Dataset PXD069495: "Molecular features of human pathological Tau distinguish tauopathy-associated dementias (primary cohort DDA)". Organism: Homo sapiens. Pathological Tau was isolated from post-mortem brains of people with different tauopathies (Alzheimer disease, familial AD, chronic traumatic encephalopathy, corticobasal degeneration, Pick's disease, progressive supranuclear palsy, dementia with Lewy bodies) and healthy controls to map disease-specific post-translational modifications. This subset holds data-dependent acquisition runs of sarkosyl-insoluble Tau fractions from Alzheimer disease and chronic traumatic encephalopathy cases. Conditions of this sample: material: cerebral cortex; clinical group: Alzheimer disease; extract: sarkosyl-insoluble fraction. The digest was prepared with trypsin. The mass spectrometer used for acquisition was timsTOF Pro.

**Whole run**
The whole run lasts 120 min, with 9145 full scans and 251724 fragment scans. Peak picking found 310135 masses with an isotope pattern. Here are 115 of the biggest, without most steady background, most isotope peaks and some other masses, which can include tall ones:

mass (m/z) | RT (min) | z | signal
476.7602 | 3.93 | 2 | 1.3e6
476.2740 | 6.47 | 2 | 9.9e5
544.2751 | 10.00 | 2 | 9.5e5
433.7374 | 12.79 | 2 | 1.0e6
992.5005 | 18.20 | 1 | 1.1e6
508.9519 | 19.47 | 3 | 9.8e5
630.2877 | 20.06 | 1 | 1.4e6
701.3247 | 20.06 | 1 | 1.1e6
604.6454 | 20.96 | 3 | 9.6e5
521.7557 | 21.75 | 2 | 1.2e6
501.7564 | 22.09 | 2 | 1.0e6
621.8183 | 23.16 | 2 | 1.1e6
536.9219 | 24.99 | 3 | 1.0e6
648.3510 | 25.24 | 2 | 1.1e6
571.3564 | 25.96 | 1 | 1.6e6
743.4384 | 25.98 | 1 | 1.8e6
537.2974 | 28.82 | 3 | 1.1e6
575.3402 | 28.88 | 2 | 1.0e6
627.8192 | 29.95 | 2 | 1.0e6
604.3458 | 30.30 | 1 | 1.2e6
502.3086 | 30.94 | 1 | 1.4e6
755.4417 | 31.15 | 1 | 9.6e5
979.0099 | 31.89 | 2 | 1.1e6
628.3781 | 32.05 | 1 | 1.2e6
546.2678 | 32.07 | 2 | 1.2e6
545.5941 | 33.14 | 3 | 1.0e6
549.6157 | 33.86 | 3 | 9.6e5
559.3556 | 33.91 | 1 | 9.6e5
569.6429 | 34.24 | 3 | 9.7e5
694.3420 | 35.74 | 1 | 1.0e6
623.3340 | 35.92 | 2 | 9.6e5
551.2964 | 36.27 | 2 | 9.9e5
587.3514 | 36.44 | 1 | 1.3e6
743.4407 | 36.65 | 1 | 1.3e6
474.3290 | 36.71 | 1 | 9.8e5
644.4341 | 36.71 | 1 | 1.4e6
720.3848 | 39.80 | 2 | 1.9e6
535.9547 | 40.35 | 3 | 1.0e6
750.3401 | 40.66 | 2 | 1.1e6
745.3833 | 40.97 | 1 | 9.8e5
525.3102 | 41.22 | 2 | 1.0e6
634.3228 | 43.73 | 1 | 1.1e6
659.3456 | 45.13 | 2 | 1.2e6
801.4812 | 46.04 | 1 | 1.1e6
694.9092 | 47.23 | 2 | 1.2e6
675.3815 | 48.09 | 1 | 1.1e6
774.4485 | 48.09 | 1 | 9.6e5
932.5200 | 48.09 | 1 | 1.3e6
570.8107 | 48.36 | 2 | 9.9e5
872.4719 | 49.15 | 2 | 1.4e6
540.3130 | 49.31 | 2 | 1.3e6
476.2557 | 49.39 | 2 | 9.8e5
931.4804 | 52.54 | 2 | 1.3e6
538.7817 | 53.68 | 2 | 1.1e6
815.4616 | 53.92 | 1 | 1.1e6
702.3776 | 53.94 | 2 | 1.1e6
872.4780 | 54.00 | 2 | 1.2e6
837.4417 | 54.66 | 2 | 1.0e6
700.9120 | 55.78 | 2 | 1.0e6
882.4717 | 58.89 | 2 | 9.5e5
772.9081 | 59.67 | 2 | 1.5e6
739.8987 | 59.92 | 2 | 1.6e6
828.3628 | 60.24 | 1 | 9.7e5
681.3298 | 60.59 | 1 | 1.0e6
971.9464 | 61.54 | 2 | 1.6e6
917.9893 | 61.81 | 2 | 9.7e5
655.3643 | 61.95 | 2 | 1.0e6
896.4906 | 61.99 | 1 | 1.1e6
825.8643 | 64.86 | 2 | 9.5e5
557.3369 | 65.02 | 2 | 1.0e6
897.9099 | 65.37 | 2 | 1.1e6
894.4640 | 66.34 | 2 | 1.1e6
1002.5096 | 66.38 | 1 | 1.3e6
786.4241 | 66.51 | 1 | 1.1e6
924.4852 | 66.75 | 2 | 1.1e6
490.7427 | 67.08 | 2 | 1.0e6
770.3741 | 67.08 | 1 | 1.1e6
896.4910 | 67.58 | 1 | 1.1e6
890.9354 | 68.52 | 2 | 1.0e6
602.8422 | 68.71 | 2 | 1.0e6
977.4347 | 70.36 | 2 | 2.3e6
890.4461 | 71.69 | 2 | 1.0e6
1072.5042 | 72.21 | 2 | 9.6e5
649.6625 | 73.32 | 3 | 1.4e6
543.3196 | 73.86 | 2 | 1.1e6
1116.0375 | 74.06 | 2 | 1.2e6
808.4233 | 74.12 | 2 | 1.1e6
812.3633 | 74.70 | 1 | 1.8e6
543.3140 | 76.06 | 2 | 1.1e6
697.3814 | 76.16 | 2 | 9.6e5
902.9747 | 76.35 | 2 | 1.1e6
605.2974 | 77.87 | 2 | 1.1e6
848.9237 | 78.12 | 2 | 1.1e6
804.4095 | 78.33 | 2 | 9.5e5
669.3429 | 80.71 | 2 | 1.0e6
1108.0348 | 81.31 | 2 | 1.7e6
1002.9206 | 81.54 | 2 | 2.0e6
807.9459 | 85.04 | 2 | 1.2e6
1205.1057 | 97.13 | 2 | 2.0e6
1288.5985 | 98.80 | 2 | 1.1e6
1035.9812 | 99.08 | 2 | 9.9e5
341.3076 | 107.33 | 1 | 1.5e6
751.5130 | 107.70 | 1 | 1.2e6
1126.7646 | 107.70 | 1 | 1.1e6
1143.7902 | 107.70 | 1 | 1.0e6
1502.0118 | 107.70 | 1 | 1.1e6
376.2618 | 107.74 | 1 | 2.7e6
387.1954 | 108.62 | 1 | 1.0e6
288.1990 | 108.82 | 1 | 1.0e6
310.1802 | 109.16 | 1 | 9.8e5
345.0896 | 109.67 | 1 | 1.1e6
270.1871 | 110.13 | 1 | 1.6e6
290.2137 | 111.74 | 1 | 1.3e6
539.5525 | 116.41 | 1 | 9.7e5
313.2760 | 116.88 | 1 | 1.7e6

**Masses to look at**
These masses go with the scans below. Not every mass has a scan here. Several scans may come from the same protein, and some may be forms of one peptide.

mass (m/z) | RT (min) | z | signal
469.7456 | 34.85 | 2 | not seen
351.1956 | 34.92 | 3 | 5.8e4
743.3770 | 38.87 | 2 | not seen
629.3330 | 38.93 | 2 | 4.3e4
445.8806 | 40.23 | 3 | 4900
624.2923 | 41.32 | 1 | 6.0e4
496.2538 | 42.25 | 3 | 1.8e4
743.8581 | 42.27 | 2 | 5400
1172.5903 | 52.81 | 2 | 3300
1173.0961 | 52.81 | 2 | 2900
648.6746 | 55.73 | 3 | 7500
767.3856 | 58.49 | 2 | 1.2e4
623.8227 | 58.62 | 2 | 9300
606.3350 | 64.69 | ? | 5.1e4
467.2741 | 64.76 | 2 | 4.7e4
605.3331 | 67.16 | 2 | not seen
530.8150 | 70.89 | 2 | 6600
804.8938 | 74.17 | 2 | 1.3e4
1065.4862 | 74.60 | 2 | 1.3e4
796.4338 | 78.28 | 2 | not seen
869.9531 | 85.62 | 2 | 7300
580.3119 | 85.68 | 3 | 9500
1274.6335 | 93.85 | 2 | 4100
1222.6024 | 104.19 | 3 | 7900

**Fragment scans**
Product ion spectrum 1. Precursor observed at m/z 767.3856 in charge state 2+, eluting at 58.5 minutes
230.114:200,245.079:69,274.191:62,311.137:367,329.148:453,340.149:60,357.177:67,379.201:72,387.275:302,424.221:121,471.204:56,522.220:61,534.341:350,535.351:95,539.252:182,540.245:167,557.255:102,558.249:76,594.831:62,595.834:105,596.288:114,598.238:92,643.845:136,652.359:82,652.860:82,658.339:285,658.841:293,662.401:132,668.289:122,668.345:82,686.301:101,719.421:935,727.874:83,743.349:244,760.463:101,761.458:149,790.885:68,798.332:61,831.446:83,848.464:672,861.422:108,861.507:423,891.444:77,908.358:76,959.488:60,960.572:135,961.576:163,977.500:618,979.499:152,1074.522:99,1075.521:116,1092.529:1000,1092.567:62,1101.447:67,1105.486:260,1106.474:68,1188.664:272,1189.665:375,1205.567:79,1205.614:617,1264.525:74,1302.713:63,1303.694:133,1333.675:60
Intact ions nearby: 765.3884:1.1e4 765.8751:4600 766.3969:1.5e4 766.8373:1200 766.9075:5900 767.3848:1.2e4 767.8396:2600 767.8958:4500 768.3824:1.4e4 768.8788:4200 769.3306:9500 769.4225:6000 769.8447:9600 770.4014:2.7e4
Annotation:
- internal-DE, 245.079
- y2, 274.191
- b3-H2O, 311.137
- b3, 329.148
- internal-QLD, 357.177
- y3, 387.275
- b4-H2O, 424.221
- y4, 534.341
- b5-H2O, 539.252
- b5, 557.255
- y11-H2O++, 658.339
- y11-NH3++, 658.841
- y5, 662.401
- b6-H2O, 668.289
- b6, 686.301
- y6, 719.421
- y7-NH3, 831.446
- y7, 848.464
- y8-H2O, 959.488
- y8, 977.500
- y9-H2O, 1074.522
- y9-NH3, 1075.521
- y9, 1092.529
- y10, 1205.614
- y11, 1333.675
Likeliest peptide: EAQLDEEGQFLVR [99%]
Protein: Guanylate cyclase soluble subunit beta-1 (GUCY1B1, Q02153)
Further peaks fit a co-eluting peptide: TQNPMVTGTSVLGVK, 2+, precursor 766.42. Ions: b2 230.114, y8 760.463, y9 861.507, y10 960.572, y12 1188.664, y13 1302.713

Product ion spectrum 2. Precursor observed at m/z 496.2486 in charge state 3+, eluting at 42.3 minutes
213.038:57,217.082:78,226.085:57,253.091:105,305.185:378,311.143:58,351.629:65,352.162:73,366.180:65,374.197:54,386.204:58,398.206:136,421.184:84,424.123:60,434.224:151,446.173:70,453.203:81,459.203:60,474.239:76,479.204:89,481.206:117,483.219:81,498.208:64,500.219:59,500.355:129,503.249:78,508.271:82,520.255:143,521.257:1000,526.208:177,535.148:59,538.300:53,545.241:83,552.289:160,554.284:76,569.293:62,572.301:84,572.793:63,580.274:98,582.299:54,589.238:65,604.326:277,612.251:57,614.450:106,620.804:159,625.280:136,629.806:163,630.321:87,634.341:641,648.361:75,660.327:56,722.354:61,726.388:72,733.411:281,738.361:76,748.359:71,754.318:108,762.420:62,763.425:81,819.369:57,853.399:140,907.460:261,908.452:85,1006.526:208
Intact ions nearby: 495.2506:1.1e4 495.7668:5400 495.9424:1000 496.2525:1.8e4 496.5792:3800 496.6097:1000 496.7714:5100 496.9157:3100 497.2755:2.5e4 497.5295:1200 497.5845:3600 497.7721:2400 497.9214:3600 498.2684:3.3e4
Annotation:
- internal-SE, 217.082
- y3, 305.185
- internal-N(deam)HV, 352.162
- internal-LN(deam)H, 366.180
- y4, 434.224
- internal-C(pam)VIS, 474.239
- b4, 481.206
- y5-H2O, 503.249
- y5, 521.257
- internal-N(deam)HVC(pam), 526.208
- y10++, 572.301
- b5, 580.274
- y11-H2O++, 620.804
- y11++, 629.806
- y6, 634.341
- y7, 733.411
- b6, 754.318
- b7, 853.399
- y8, 907.460
- y9, 1006.526
Likeliest peptide: DLN(deam)HVC(pam)VISETGK [95%]
Protein: Hypoxanthine-guanine phosphoribosyltransferase (HPRT1, P00492)

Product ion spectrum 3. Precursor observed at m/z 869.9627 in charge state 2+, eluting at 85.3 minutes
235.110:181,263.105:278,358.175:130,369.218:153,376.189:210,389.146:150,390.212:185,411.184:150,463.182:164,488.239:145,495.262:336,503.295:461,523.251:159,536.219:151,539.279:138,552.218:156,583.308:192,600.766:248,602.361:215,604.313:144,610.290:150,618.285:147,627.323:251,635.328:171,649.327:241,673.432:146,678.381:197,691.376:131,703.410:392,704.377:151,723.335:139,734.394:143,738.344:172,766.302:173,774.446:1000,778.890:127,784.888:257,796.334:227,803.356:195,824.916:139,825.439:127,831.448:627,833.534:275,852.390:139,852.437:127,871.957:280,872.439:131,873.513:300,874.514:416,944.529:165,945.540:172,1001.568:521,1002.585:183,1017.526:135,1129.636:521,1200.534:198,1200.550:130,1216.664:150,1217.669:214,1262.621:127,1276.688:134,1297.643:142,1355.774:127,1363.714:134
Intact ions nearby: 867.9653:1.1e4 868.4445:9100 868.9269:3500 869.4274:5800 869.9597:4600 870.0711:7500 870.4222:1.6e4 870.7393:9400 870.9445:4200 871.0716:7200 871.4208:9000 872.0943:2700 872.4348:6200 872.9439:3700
Annotation:
- a2, 235.110
- b2, 263.105
- b3-H2O, 358.175
- b3, 376.189
- y3, 390.212
- a4, 495.262
- y4, 503.295
- b4, 523.251
- y5, 602.361
- b5, 610.290
- y6, 703.410
- b6, 738.344
- y7, 774.446
- y8, 873.513
- y9, 1001.568
- y10, 1129.636
- y11, 1216.664
- y11 13C, 1217.669
- y12, 1363.714
Likeliest peptide: FDIFSQQVATVIQSR [99%]
Protein: Vacuolar protein sorting-associated protein 35 (VPS35, Q96QK1)

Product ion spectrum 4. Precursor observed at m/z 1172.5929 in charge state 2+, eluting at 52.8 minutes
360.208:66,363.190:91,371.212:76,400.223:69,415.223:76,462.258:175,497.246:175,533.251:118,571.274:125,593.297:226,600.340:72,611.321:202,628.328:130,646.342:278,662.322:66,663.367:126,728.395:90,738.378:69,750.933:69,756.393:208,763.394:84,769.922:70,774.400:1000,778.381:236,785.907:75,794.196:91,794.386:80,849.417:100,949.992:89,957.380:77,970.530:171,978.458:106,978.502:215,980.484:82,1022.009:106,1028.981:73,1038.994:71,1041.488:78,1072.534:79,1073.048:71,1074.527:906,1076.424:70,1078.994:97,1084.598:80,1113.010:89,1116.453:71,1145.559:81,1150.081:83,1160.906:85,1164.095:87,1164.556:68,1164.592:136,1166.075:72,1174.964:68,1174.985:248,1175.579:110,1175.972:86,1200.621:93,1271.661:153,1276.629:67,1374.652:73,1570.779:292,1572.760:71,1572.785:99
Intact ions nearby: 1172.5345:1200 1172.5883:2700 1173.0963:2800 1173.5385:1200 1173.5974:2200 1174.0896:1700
Annotation:
- y3, 363.190
- y4, 462.258
- b6, 533.251
- y5, 593.297
- b7-H2O, 628.328
- b7, 646.342
- b8-H2O, 756.393
- b8, 774.400
- y7, 778.381
- y15++, 785.907
- y8, 849.417
- y18++, 949.992
- b10, 970.530
- y19++, 978.502
- y20++, 1022.009
- y21++, 1072.534
- y10, 1074.527
- y11, 1145.559
- precursor-NH3++, 1164.095
- precursor-NH3++ 13C, 1164.592
- y13, 1374.652
- y15, 1570.779
Likeliest peptide: TVTSGSIQPVTQAPQAGQMVDTK [99%]
Protein: Rab11 family-interacting protein 5 (RAB11FIP5, Q9BXF6)

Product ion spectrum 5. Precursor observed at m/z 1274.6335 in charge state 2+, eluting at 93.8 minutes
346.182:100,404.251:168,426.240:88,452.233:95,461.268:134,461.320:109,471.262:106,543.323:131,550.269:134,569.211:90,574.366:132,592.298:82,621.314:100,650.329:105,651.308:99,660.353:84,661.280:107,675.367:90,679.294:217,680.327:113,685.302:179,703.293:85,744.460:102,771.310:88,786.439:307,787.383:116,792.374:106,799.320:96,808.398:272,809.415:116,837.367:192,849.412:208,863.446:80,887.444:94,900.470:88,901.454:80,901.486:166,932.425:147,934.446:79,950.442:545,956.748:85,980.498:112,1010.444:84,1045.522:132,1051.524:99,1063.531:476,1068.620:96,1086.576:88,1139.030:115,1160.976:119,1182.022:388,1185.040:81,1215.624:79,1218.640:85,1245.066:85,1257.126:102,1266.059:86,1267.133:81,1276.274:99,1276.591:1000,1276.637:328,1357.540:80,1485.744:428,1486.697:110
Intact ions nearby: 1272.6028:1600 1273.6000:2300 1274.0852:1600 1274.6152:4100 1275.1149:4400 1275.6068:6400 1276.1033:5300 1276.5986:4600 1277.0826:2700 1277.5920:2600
Annotation:
- y4, 404.251
- y5, 461.268
- y6, 574.366
- b6-H2O, 661.280
- b6, 679.294
- y8, 786.439
- b8, 837.367
- y9, 901.454
- b9-H2O, 932.425
- b9, 950.442
- b10-H2O, 1045.522
- b10, 1063.531
- y15, 1485.744
Likeliest peptide: YDLESASAILPSSAIEDPDLGSLGK [90%]
Protein: Rab11 family-interacting protein 5 (RAB11FIP5, Q9BXF6)

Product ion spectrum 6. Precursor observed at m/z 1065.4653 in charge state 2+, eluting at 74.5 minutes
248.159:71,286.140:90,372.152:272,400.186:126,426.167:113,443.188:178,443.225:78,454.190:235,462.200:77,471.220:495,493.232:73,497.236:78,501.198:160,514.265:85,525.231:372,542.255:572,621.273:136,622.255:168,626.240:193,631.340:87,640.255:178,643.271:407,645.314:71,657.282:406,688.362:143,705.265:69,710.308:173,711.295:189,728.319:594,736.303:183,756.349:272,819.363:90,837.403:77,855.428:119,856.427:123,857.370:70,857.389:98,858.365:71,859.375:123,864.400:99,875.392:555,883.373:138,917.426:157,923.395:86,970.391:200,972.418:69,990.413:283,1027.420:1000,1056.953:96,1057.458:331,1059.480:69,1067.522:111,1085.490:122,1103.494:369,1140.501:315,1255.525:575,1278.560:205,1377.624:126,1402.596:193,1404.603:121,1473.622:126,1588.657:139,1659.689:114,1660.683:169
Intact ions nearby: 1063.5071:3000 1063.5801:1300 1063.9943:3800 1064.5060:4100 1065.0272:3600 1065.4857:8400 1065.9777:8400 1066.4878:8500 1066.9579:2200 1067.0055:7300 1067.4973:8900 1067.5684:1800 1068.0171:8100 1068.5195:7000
Annotation:
- y2, 248.159
- b3, 286.140
- internal-NAAD, 372.152
- b4, 400.186
- a5, 443.225
- b5-NH3, 454.190
- b5, 471.220
- b6-NH3, 525.231
- b6, 542.255
- y5, 621.273
- b7-NH3, 640.255
- b7, 657.282
- b8-H2O, 710.308
- b8-NH3, 711.295
- b8, 728.319
- y6, 736.303
- b9-H2O, 857.370
- b9-NH3, 858.365
- b9, 875.392
- y7, 883.373
- y8, 970.391
- y18++, 972.418
- b10, 990.413
- y9, 1027.420
- precursor-NH3++, 1056.953
- b11-H2O, 1085.490
- b11, 1103.494
- y10, 1140.501
- y11, 1255.525
- y12, 1402.596
- y13, 1473.622
- y14, 1588.657
- y15, 1659.689
- y15 13C, 1660.683
Likeliest peptide: GEVNAADAFDIGSFDEEDTK [99%]
Protein: Beta-adrenergic receptor kinase 1 (GRK2, P25098) (or a close relative)

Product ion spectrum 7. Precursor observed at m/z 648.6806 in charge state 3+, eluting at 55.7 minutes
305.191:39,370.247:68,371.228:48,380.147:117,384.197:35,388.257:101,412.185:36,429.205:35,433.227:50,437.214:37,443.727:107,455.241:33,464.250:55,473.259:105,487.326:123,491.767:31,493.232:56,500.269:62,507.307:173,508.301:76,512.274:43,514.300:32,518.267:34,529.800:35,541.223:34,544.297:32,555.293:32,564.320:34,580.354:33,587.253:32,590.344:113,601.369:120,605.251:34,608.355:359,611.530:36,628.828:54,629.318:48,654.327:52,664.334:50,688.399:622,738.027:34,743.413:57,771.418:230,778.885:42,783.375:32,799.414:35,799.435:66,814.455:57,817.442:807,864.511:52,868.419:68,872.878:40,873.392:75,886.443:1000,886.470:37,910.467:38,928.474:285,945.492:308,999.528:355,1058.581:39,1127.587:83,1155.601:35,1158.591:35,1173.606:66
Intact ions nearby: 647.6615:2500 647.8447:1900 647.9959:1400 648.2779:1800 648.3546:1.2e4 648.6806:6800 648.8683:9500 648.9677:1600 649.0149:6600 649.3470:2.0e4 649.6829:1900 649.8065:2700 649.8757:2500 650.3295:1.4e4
Annotation:
- internal-QKI, 370.247
- b7++, 443.727
- y8-H2O++, 464.250
- y8++, 473.259
- b8++, 500.269
- internal-FLEQ, 518.267
- y9++, 529.800
- b9-H2O++, 555.293
- y7-H2O, 799.435
- y7, 817.442
- b7-H2O, 868.419
- b7, 886.443
- y8-NH3, 928.474
- y8, 945.492
- b8, 999.528
- y9, 1058.581
- b9, 1127.587
Likeliest peptide: (pyro)-QEFLEQKIQQELQTAK [50%] / other [50%]
Protein: Charged multivesicular body protein 4a (CHMP4A, Q9BY43), if the peptide is right

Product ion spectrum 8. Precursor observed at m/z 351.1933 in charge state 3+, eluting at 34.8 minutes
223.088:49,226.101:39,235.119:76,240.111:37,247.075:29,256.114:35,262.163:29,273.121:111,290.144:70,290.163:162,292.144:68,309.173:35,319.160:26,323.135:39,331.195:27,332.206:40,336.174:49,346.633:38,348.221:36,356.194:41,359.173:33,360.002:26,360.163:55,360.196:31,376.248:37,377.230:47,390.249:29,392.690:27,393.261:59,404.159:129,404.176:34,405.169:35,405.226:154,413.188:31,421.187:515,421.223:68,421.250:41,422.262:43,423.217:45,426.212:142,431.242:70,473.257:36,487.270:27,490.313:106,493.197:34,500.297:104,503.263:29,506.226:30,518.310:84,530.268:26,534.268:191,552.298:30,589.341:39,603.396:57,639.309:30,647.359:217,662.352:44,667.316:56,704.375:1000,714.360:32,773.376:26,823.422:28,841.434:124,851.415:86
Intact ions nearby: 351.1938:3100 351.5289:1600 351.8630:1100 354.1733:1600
Annotation:
- internal-PH, 235.119
- internal-MD, 247.075
- y2-NH3, 273.121
- y2, 290.144
- a4, 377.230
- y3-NH3, 404.159
- b4, 405.226
- y3, 421.187
- y7++, 421.223
- a5, 490.313
- b5-H2O, 500.297
- b5, 518.310
- y4, 534.268
- y5, 647.359
- y6, 704.375
- y7-H2O, 823.422
- y7, 841.434
Likeliest peptide: IPHGLIMDR [99%]
Protein: Hypoxanthine-guanine phosphoribosyltransferase (HPRT1, P00492)

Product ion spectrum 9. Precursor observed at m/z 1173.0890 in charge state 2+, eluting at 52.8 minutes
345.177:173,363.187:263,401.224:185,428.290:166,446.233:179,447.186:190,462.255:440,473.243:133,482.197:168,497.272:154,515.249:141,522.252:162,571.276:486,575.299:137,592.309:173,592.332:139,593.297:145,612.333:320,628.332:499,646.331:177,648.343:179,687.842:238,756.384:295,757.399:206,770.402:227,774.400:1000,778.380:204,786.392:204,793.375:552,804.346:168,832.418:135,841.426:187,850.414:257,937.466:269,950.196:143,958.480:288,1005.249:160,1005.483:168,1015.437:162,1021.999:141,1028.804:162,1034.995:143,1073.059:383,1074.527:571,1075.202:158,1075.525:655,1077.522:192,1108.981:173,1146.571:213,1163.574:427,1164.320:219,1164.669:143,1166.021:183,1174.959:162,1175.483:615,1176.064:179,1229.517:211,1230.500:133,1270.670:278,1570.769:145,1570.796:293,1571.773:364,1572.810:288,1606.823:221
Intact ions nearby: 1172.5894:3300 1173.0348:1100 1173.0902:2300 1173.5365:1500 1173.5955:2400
Relative to scan 4, the neutral mass is about 0.99 Da heavier. Shared peaks include scan 4's b7, b8, y3, y4, y5 and y7. Moved by the same mass, divided by the ion's charge: that scan's y10 to 1075.525, y15 to 1571.773, y15++ to 786.392.
Annotation:
- y3-H2O, 345.177
- y3, 363.187
- b5, 446.233
- y4, 462.255
- internal-PVTQA, 497.272
- b6-H2O, 515.249
- y5, 593.297
- b7-H2O, 628.332
- b7, 646.331
- b8-H2O, 756.384
- b8, 774.400
- y7, 778.380
- y15++, 786.392
- y16-H2O++, 841.426
- y16++, 850.414
- y10, 1075.525
- b13, 1270.670
- y15, 1571.773
- b17-H2O, 1606.823
Likeliest peptide: TVTSGSIQPVTQAPQ(deam)AGQMVDTK [65%] / TVTSGSIQPVTQ(deam)APQAGQMVDTK [20%] / other [15%]
The fragments leave the site open.
Protein: Rab11 family-interacting protein 5 (RAB11FIP5, Q9BXF6)

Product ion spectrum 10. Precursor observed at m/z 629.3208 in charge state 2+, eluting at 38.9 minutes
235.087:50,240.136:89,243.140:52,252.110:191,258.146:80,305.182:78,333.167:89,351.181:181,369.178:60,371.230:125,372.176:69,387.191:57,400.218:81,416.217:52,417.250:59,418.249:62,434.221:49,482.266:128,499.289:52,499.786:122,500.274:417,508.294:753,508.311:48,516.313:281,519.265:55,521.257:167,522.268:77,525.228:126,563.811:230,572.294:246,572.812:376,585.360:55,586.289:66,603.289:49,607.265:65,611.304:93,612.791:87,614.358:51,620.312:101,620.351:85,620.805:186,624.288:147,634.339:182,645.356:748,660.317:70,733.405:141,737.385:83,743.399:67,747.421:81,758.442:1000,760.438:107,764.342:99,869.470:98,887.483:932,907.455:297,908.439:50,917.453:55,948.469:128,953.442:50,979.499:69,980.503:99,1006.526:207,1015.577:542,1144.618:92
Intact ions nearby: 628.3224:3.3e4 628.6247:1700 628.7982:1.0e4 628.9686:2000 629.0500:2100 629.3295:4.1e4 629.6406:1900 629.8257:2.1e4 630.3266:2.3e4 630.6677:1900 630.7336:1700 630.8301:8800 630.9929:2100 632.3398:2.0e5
Compared with scan 2, the neutral mass is about 229.10 Da lighter. The peaks in common include that scan's y3, y4, y5, y6, y7, y8, y9 and y10++. Moved by the same mass: that scan's b4 to 252.110 (b2 here), b5 to 351.181 (b3 here), b6 to 525.228 (b4 here), b7 to 624.288 (b5 here).
Annotation:
- b2-NH3, 235.087
- b2, 252.110
- y3, 305.182
- b3-H2O, 333.167
- b3, 351.181
- y4-H2O, 416.217
- y4, 434.221
- y5, 521.257
- b4, 525.228
- y10++, 572.294
- b5-NH3, 607.265
- precursor-H2O++, 620.312
- precursor-NH3++, 620.805
- b5, 624.288
- y6, 634.339
- y7, 733.405
- b6, 737.385
- y8, 907.455
- b8, 953.442
- y9, 1006.526
Likeliest peptide: NHVC(pam)VISETGK [99%]
Protein: Hypoxanthine-guanine phosphoribosyltransferase (HPRT1, P00492)

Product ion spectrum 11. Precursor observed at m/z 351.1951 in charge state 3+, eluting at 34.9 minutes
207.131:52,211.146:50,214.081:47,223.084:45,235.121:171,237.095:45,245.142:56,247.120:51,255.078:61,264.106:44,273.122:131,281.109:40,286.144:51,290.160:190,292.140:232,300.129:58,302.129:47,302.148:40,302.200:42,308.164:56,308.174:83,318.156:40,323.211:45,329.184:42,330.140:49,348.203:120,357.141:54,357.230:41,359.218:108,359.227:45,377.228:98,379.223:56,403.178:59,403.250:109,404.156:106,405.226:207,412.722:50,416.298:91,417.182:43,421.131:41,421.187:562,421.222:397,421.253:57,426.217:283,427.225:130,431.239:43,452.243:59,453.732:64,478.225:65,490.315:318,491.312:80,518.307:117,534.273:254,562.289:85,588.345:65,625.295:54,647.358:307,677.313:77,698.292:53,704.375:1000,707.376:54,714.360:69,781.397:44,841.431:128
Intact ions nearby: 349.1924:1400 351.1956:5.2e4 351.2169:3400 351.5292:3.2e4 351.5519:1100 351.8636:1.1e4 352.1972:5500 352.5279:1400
The same precursor as scan 8 and at about the same time. Shared peaks include scan 8's b4, b5, y3, y4, y5, y6, y7 and y7++.
Annotation:
- b2, 211.146
- internal-PH, 235.121
- y2-NH3, 273.122
- internal-PHG, 292.140
- internal-HGL, 308.174
- b3, 348.203
- a4, 377.228
- y3-H2O, 403.178
- y3-NH3, 404.156
- b4, 405.226
- y3, 421.187
- y7++, 421.222
- a5, 490.315
- b5, 518.307
- y4, 534.273
- y5, 647.358
- y6, 704.375
- y7, 841.431
Likeliest peptide: IPHGLIMDR [99%]
Protein: Hypoxanthine-guanine phosphoribosyltransferase (HPRT1, P00492)

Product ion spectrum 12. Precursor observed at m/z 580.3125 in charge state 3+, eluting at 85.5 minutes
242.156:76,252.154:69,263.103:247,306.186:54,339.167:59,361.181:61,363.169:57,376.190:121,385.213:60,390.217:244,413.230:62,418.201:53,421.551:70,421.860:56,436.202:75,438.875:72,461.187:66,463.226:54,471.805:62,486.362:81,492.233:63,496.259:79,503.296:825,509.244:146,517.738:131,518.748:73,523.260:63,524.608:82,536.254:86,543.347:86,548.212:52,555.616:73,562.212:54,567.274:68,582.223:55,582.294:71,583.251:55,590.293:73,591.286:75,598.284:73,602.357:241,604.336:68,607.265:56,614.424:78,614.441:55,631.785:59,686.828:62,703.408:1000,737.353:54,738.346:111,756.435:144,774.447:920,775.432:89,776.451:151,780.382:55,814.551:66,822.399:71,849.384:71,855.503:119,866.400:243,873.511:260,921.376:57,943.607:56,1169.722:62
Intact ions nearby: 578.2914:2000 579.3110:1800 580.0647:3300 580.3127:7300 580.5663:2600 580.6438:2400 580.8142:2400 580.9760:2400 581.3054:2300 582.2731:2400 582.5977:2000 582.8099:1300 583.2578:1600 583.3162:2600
The same neutral mass as scan 3, at another charge and at about the same time. The peaks in common include scan 3's b4, b6, y3, y4, y5, y6, y7 and y8.
Annotation:
- y4++, 252.154
- b2, 263.103
- internal-FSQ, 363.169
- b3, 376.190
- y3, 390.217
- y4, 503.296
- b4, 523.260
- y5, 602.357
- y6, 703.408
- b6, 738.346
- y7-H2O, 756.435
- y7, 774.447
- b7-NH3, 849.384
- y8-H2O, 855.503
- b7, 866.400
- y8, 873.511
Likeliest peptide: FDIFSQQVATVIQSR [99%]
Protein: Vacuolar protein sorting-associated protein 35 (VPS35, Q96QK1)

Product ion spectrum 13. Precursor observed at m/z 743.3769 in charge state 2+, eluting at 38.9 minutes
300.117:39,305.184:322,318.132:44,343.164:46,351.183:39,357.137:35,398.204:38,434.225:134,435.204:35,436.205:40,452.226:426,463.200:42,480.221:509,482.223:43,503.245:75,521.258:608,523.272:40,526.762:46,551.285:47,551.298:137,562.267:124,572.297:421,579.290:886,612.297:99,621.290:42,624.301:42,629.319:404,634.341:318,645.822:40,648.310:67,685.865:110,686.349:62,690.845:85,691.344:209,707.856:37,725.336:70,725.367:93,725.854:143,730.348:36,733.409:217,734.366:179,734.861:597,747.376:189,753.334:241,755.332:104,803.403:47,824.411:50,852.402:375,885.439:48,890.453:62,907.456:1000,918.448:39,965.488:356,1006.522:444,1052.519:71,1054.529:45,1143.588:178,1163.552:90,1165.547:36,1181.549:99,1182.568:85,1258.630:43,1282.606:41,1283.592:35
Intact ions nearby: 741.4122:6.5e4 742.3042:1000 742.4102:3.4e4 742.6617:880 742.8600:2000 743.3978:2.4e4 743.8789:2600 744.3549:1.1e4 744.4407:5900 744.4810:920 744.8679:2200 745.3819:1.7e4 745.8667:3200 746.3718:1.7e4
Against scan 2, the neutral mass is about 0.98 Da lighter. Shared peaks include scan 2's y3, y4, y5, y6, y7, y8, y9 and y10++. Moved by the same mass, divided by the ion's charge: that scan's b4 to 480.221, b5 to 579.290, b6 to 753.334, b7 to 852.402, y11++ to 629.319.
Annotation:
- internal-SET-H2O, 300.117
- y3, 305.184
- internal-SET, 318.132
- b3, 343.164
- y4, 434.225
- a4, 452.226
- b4-NH3, 463.200
- b4, 480.221
- y5-H2O, 503.245
- y5, 521.258
- b9++, 526.762
- a5, 551.298
- b5-NH3, 562.267
- y10++, 572.297
- b5, 579.290
- y11++, 629.319
- y6, 634.341
- y12++, 685.865
- a6, 725.336
- y7, 733.409
- precursor-H2O++, 734.366
- precursor-NH3++, 734.861
- b6, 753.334
- a7, 824.411
- b7, 852.402
- y8, 907.456
- b8, 965.488
- y9, 1006.522
- b9, 1052.519
- y10, 1143.588
- b10-H2O, 1163.552
- b10, 1181.549
- b11, 1282.606
Likeliest peptide: DLNHVC(pam)VISETGK [99%]
Protein: Hypoxanthine-guanine phosphoribosyltransferase (HPRT1, P00492)

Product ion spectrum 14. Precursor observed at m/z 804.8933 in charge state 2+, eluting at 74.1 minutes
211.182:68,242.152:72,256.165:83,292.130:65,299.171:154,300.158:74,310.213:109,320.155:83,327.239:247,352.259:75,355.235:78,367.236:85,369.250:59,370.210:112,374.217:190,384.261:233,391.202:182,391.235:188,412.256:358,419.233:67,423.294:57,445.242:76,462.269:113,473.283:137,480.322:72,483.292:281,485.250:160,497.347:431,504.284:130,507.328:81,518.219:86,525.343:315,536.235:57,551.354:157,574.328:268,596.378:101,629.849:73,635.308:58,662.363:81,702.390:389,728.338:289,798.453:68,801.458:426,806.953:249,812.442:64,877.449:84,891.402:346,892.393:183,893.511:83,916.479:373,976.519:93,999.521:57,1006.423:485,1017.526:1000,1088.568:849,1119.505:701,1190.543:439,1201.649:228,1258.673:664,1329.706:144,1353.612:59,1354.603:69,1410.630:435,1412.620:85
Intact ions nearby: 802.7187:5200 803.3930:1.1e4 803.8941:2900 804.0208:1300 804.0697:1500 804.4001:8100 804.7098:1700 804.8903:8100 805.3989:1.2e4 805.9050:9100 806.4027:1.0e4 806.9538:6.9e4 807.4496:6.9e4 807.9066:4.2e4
Annotation:
- b3, 256.165
- internal-GYA, 292.130
- a4, 391.235
- b4, 419.233
- y3, 485.250
- y5, 728.338
- y6, 891.402
- y7, 1006.423
- y8, 1119.505
- y9, 1190.543
- y10, 1353.612
- y11, 1410.630
Likeliest peptide: VVGYALDYNEYFR [99%]
Protein: Hypoxanthine-guanine phosphoribosyltransferase (HPRT1, P00492) (or a close relative)

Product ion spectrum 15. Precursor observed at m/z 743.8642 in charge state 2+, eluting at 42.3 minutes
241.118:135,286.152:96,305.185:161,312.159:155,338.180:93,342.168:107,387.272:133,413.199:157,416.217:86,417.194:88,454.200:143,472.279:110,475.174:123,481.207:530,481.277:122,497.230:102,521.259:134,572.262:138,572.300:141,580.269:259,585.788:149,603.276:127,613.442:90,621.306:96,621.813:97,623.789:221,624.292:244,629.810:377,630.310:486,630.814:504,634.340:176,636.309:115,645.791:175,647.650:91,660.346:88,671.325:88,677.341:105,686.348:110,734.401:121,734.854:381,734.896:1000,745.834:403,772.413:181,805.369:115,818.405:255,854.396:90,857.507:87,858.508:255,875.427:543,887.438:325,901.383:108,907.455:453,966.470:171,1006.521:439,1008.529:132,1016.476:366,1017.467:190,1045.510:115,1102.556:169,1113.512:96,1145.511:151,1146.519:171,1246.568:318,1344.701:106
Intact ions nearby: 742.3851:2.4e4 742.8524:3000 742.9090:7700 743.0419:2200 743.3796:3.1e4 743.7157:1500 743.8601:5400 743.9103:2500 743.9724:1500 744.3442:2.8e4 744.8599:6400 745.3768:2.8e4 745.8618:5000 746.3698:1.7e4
Same neutral mass as scan 2, at another charge and at about the same time. The peaks in common include scan 2's b5, y3, y5, y6, y8, y9, y10++ and y11++.
Annotation:
- y3, 305.185
- y4-H2O, 416.217
- y4-NH3, 417.194
- b4, 481.207
- y5, 521.259
- y10++, 572.300
- b5, 580.269
- y11-NH3++, 621.306
- y11-NH3++ 13C, 621.813
- y11++, 629.810
- y11++ 13C, 630.310
- y11++ 13C2, 630.814
- y6, 634.340
- y12-H2O++, 677.341
- y12++, 686.348
- precursor-H2O++, 734.854
- y8, 907.455
- b8, 966.470
- y9, 1006.521
Likeliest peptide: DLN(deam)HVC(pam)VISETGK [99%]
Protein: Hypoxanthine-guanine phosphoribosyltransferase (HPRT1, P00492)

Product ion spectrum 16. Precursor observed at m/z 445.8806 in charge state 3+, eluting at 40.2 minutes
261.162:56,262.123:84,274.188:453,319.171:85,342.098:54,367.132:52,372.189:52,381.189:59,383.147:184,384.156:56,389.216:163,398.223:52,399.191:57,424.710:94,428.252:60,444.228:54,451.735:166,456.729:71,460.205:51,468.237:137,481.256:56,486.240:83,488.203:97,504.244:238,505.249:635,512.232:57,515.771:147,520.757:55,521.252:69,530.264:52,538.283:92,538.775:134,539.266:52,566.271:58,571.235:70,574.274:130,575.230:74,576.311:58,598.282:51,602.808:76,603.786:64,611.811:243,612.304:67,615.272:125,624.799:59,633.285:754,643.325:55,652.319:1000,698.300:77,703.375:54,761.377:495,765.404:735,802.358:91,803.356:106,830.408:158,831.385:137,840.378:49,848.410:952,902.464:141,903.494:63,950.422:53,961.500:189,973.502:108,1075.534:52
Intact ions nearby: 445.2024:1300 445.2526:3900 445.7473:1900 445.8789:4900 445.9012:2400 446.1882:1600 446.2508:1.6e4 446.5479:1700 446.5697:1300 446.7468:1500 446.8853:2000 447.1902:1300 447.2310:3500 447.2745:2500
Annotation:
- y3, 319.171
- internal-C(pam)AH, 383.147
- y7++, 451.735
- y4, 505.249
- b5, 571.235
- y9++, 574.274
- y10++, 624.799
- y5, 652.319
- y6, 765.404
- b7, 831.385
- y7, 902.464
- y8, 973.502
Likeliest peptide: STC(pam)AHLFWSGR [99%]
Protein: Vacuolar protein sorting-associated protein 35 (VPS35, Q96QK1)

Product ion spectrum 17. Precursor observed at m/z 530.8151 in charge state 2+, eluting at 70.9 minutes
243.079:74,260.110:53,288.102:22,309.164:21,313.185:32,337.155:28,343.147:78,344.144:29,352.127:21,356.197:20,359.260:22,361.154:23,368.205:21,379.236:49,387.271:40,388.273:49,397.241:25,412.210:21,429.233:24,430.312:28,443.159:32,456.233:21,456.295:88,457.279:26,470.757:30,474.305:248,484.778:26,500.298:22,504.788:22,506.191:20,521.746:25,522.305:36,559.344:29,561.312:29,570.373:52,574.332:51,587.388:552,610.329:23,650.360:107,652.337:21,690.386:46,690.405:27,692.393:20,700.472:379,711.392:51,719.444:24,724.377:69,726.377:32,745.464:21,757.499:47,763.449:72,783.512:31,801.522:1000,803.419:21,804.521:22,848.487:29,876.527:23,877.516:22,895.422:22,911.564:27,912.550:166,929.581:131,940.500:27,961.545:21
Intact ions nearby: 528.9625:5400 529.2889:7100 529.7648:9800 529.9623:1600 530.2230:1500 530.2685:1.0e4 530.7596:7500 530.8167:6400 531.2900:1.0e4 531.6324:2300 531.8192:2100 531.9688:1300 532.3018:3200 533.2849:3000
Annotation:
- b2-NH3, 243.079
- b2, 260.110
- b3-H2O, 343.147
- b3, 361.154
- y3, 387.271
- b4-H2O, 456.233
- y4-H2O, 456.295
- y4-NH3, 457.279
- y4, 474.305
- precursor-NH3++, 522.305
- y5, 587.388
- y6, 700.472
- y7-H2O, 783.512
- y7, 801.522
- y8-H2O, 911.564
- y8-NH3, 912.550
- y8, 929.581
Likeliest peptide: MQTLLSLVR [99%]
Protein: Hypoxanthine-guanine phosphoribosyltransferase (HPRT1, P00492)

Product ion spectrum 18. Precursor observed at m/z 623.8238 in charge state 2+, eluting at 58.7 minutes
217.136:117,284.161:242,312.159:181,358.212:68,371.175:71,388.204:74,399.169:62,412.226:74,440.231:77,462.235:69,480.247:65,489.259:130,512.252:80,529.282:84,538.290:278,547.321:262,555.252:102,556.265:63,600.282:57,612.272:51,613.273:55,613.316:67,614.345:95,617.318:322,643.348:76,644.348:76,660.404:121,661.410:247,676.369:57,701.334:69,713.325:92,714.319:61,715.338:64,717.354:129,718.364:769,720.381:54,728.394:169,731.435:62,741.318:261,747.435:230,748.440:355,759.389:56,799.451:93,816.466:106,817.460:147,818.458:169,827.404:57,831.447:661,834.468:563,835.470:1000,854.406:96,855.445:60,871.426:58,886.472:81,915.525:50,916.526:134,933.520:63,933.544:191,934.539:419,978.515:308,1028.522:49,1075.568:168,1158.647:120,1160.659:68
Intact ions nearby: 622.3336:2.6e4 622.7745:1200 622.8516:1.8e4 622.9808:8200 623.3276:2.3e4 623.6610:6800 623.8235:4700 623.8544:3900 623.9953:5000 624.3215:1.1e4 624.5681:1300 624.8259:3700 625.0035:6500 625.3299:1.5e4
Annotation:
- internal-PFL, 358.212
- b4-NH3, 399.169
- y3, 489.259
- b5-NH3, 512.252
- b5, 529.282
- y8++, 538.290
- y4-NH3, 600.282
- y4, 617.318
- y5-NH3, 701.334
- y5, 718.364
- y6, 831.447
- y7, 978.515
- y8, 1075.568
Likeliest peptide: GNPFLTQWQR [99%]
Protein: Beta-adrenergic receptor kinase 1 (GRK2, P25098) (or a close relative)

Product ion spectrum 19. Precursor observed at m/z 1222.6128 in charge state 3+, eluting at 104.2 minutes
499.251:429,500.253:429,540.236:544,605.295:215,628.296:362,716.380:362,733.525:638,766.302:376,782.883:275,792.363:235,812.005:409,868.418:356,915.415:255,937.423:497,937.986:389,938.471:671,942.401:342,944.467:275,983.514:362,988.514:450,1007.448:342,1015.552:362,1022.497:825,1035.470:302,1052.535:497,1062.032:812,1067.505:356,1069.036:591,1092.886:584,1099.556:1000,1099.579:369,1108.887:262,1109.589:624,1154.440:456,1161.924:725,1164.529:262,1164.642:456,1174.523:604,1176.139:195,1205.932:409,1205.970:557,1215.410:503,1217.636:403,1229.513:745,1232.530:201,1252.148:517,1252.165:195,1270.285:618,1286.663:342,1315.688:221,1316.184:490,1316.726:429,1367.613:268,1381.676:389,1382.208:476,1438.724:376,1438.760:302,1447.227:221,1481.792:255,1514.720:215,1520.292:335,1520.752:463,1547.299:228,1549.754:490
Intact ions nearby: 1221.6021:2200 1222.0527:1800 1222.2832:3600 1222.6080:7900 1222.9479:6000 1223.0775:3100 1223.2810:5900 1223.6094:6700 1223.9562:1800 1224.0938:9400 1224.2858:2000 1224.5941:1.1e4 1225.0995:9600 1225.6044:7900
Annotation:
- b5, 499.251
- b6, 628.296
- y15++, 937.986
- b9, 1035.470
- y18-NH3++, 1099.579
- b10, 1164.529
- y19++, 1164.642
- y21++, 1316.184
- y22++, 1381.676
Likeliest peptide: DALAQEYLMEC(pam)IIQVFPDEFHLQTLNPFLR(cit) [45%] / DALAQEYLMEC(pam)IIQVFPDEFHLQTLN(deam)PFLR [5%] / other [50%]
The fragments leave the site open.
Protein: Vacuolar protein sorting-associated protein 35 (VPS35, Q96QK1), if the peptide is right

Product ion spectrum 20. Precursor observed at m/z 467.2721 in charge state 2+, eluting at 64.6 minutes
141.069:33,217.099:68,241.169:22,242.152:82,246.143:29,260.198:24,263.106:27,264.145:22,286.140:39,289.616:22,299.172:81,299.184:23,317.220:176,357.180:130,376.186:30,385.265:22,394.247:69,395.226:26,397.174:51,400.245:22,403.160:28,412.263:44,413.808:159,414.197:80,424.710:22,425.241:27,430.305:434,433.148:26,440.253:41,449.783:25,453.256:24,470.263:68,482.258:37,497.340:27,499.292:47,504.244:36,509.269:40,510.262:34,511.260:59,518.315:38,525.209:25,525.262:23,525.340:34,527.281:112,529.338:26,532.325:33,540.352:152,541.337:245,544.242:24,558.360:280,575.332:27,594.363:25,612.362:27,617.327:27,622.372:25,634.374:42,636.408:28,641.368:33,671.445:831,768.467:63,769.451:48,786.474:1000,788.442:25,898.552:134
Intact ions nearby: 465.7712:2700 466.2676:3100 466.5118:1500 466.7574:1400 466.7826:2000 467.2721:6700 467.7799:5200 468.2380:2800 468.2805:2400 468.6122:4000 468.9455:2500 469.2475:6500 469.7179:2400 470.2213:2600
Annotation:
- internal-IQ, 242.152
- y2, 260.198
- b2, 263.106
- internal-QLG, 299.172
- y3, 317.220
- internal-DIQ, 357.180
- b3, 376.186
- y4, 430.305
- internal-DIQL, 470.263
- b4, 504.244
- y5-NH3, 541.337
- y5, 558.360
- b5, 617.327
- y6, 671.445
- y7-H2O, 768.467
- y7-NH3, 769.451
- y7, 786.474
Likeliest peptide: FDIQLGIK [99%]
Protein: Mammalian ependymin-related protein 1 (EPDR1, Q9UM22)

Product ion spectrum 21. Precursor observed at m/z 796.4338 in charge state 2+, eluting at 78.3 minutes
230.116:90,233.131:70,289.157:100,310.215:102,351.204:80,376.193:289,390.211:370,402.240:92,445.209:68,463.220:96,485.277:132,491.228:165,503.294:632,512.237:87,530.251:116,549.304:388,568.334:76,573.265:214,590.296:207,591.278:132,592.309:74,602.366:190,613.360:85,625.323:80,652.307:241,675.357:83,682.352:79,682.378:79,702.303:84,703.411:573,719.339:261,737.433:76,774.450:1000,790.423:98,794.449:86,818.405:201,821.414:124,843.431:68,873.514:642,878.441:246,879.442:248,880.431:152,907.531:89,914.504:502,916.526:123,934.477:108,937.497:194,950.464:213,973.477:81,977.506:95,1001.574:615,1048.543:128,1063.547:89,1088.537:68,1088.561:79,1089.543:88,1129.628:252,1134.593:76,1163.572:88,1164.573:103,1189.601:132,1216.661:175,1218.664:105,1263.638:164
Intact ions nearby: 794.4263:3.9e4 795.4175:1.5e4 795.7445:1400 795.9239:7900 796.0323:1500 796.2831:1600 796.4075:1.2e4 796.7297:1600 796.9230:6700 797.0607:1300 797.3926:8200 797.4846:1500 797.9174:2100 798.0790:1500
Relative to scan 3, this peptide measures about 147.06 Da lighter. Shared peaks include that scan's y4, y5, y6, y7, y8, y9, y10 and y11. Moved by the same mass: that scan's b4 to 376.193 (b3 here), b6 to 591.278 (b5 here).
Annotation:
- b3, 376.193
- y3, 390.211
- b4-H2O, 445.209
- b4, 463.220
- y4-H2O, 485.277
- internal-FSQQ, 491.228
- y4, 503.294
- b5-H2O, 573.265
- b5, 591.278
- y5, 602.366
- y12++, 682.378
- b6-NH3, 702.303
- y6, 703.411
- b6, 719.339
- y7, 774.450
- b7, 818.405
- y8, 873.514
- b9-NH3, 973.477
- y9, 1001.574
- b10, 1089.543
- y10, 1129.628
- y11, 1216.661
Likeliest peptide: DIFSQQVATVIQSR [99%]
Protein: Vacuolar protein sorting-associated protein 35 (VPS35, Q96QK1)

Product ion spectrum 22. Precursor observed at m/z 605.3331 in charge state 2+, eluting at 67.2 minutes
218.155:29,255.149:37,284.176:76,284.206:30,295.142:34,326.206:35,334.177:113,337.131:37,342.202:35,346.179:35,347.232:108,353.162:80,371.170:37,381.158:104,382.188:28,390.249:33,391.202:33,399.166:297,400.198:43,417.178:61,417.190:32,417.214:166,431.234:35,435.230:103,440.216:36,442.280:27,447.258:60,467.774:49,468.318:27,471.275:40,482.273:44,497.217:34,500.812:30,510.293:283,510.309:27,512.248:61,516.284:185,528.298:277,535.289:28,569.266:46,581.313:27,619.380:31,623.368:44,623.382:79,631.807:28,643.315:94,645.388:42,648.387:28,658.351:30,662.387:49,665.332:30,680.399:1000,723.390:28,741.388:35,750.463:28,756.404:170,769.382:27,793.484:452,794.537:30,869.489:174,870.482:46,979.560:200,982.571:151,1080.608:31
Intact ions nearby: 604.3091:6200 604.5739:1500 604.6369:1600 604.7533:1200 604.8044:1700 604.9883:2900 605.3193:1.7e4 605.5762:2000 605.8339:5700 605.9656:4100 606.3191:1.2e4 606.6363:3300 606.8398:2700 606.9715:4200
Annotation:
- internal-GIY, 334.177
- y3, 347.232
- b3-H2O, 399.166
- b3, 417.178
- internal-IGIY, 447.258
- y4, 510.293
- b4-H2O, 512.248
- b5-H2O, 569.266
- y5, 623.382
- y6-H2O, 662.387
- y6, 680.399
- y7, 793.484
- y8, 979.560
- y9, 1080.608
Likeliest peptide: ETWIGIYTVK [99%]
Protein: Mammalian ependymin-related protein 1 (EPDR1, Q9UM22)

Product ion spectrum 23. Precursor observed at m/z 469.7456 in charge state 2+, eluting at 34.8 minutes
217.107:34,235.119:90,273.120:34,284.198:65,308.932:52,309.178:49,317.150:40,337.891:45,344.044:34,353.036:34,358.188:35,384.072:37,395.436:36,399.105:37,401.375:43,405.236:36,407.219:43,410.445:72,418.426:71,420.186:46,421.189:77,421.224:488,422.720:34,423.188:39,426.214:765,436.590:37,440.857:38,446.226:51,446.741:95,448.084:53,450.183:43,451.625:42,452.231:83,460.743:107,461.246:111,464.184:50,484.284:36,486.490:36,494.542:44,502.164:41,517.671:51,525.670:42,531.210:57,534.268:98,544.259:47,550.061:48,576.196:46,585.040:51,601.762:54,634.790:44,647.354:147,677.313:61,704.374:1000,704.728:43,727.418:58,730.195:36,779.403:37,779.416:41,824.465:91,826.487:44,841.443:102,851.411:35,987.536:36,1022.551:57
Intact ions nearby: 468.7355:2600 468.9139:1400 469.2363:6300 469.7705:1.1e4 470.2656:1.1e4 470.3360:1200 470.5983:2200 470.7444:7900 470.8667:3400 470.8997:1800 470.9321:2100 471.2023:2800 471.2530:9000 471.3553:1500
Against scan 8, the neutral mass is about 113.08 Da lighter. Recurring here: that scan's y3, y4, y5, y6, y7 and y7++.
Annotation:
- b2-H2O, 217.107
- b2, 235.119
- y2-NH3, 273.120
- internal-GLI, 284.198
- y3, 421.189
- y7++, 421.224
- precursor-H2O++, 460.743
- precursor-H2O++ 13C, 461.246
- y4, 534.268
- y5, 647.354
- y6, 704.374
- y7, 841.443
Likeliest peptide: PHGLIMDR [98%]
Protein: Hypoxanthine-guanine phosphoribosyltransferase (HPRT1, P00492)

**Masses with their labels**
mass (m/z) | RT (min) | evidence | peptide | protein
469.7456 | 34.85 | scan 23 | PHGLIMDR | HPRT1
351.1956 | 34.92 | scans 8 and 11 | IPHGLIMDR | HPRT1
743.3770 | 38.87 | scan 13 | DLNHVC(pam)VISETGK | HPRT1
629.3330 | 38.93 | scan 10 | NHVC(pam)VISETGK | HPRT1
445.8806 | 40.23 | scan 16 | STC(pam)AHLFWSGR | VPS35
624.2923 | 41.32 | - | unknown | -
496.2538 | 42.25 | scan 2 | DLN(deam)HVC(pam)VISETGK | HPRT1
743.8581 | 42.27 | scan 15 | DLN(deam)HVC(pam)VISETGK | HPRT1
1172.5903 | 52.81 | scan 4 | TVTSGSIQPVTQAPQAGQMVDTK | RAB11FIP5
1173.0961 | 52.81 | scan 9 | TVTSGSIQPVTQAPQ(deam)AGQMVDTK (site uncertain) | RAB11FIP5
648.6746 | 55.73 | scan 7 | (pyro)-QEFLEQKIQQELQTAK (only a guess) | CHMP4A, if the peptide is right
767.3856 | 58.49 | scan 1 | EAQLDEEGQFLVR | GUCY1B1
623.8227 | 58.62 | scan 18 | GNPFLTQWQR | GRK2 (or a close relative)
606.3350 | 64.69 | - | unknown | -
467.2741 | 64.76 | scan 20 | FDIQLGIK | EPDR1
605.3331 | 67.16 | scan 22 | ETWIGIYTVK | EPDR1
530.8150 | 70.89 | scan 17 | MQTLLSLVR | HPRT1
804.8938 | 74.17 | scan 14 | VVGYALDYNEYFR | HPRT1 (or a close relative)
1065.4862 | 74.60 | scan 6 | GEVNAADAFDIGSFDEEDTK | GRK2 (or a close relative)
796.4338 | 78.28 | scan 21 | DIFSQQVATVIQSR | VPS35
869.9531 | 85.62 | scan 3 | FDIFSQQVATVIQSR | VPS35
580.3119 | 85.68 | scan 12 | FDIFSQQVATVIQSR | VPS35
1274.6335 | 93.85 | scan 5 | YDLESASAILPSSAIEDPDLGSLGK | RAB11FIP5
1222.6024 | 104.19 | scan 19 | DALAQEYLMEC(pam)IIQVFPDEFHLQTLNPFLR(cit) (only a guess) | VPS35, if the peptide is right

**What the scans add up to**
- Scans 2, 8, 10, 11, 13, 14, 15, 17 and 23: 6 peptides of Hypoxanthine-guanine phosphoribosyltransferase (HPRT1, P00492). These scans cover residues 37-45, 143-151 and 188-213 of its 218 residues. 1 of the peptides could also come from a close relative.
- Scans 3, 12, 16 and 21: 3 peptides of Vacuolar protein sorting-associated protein 35 (VPS35, Q96QK1). These scans cover residues 325-339 and 671-681 of its 796 residues. Scan 19 may belong here too.
- Scans 4, 5 and 9: 2 peptides of Rab11 family-interacting protein 5 (RAB11FIP5, Q9BXF6). These scans cover residues 203-227 and 561-583 of its 653 residues.
- Scans 6 and 18: 2 peptides of Beta-adrenergic receptor kinase 1 (GRK2, P25098). These scans cover residues 475-494 and 569-578 of its 689 residues. Each could also come from a close relative.
- Scans 20 and 22: 2 peptides of Mammalian ependymin-related protein 1 (EPDR1, Q9UM22). These scans cover residues 161-170 and 192-199 of its 224 residues.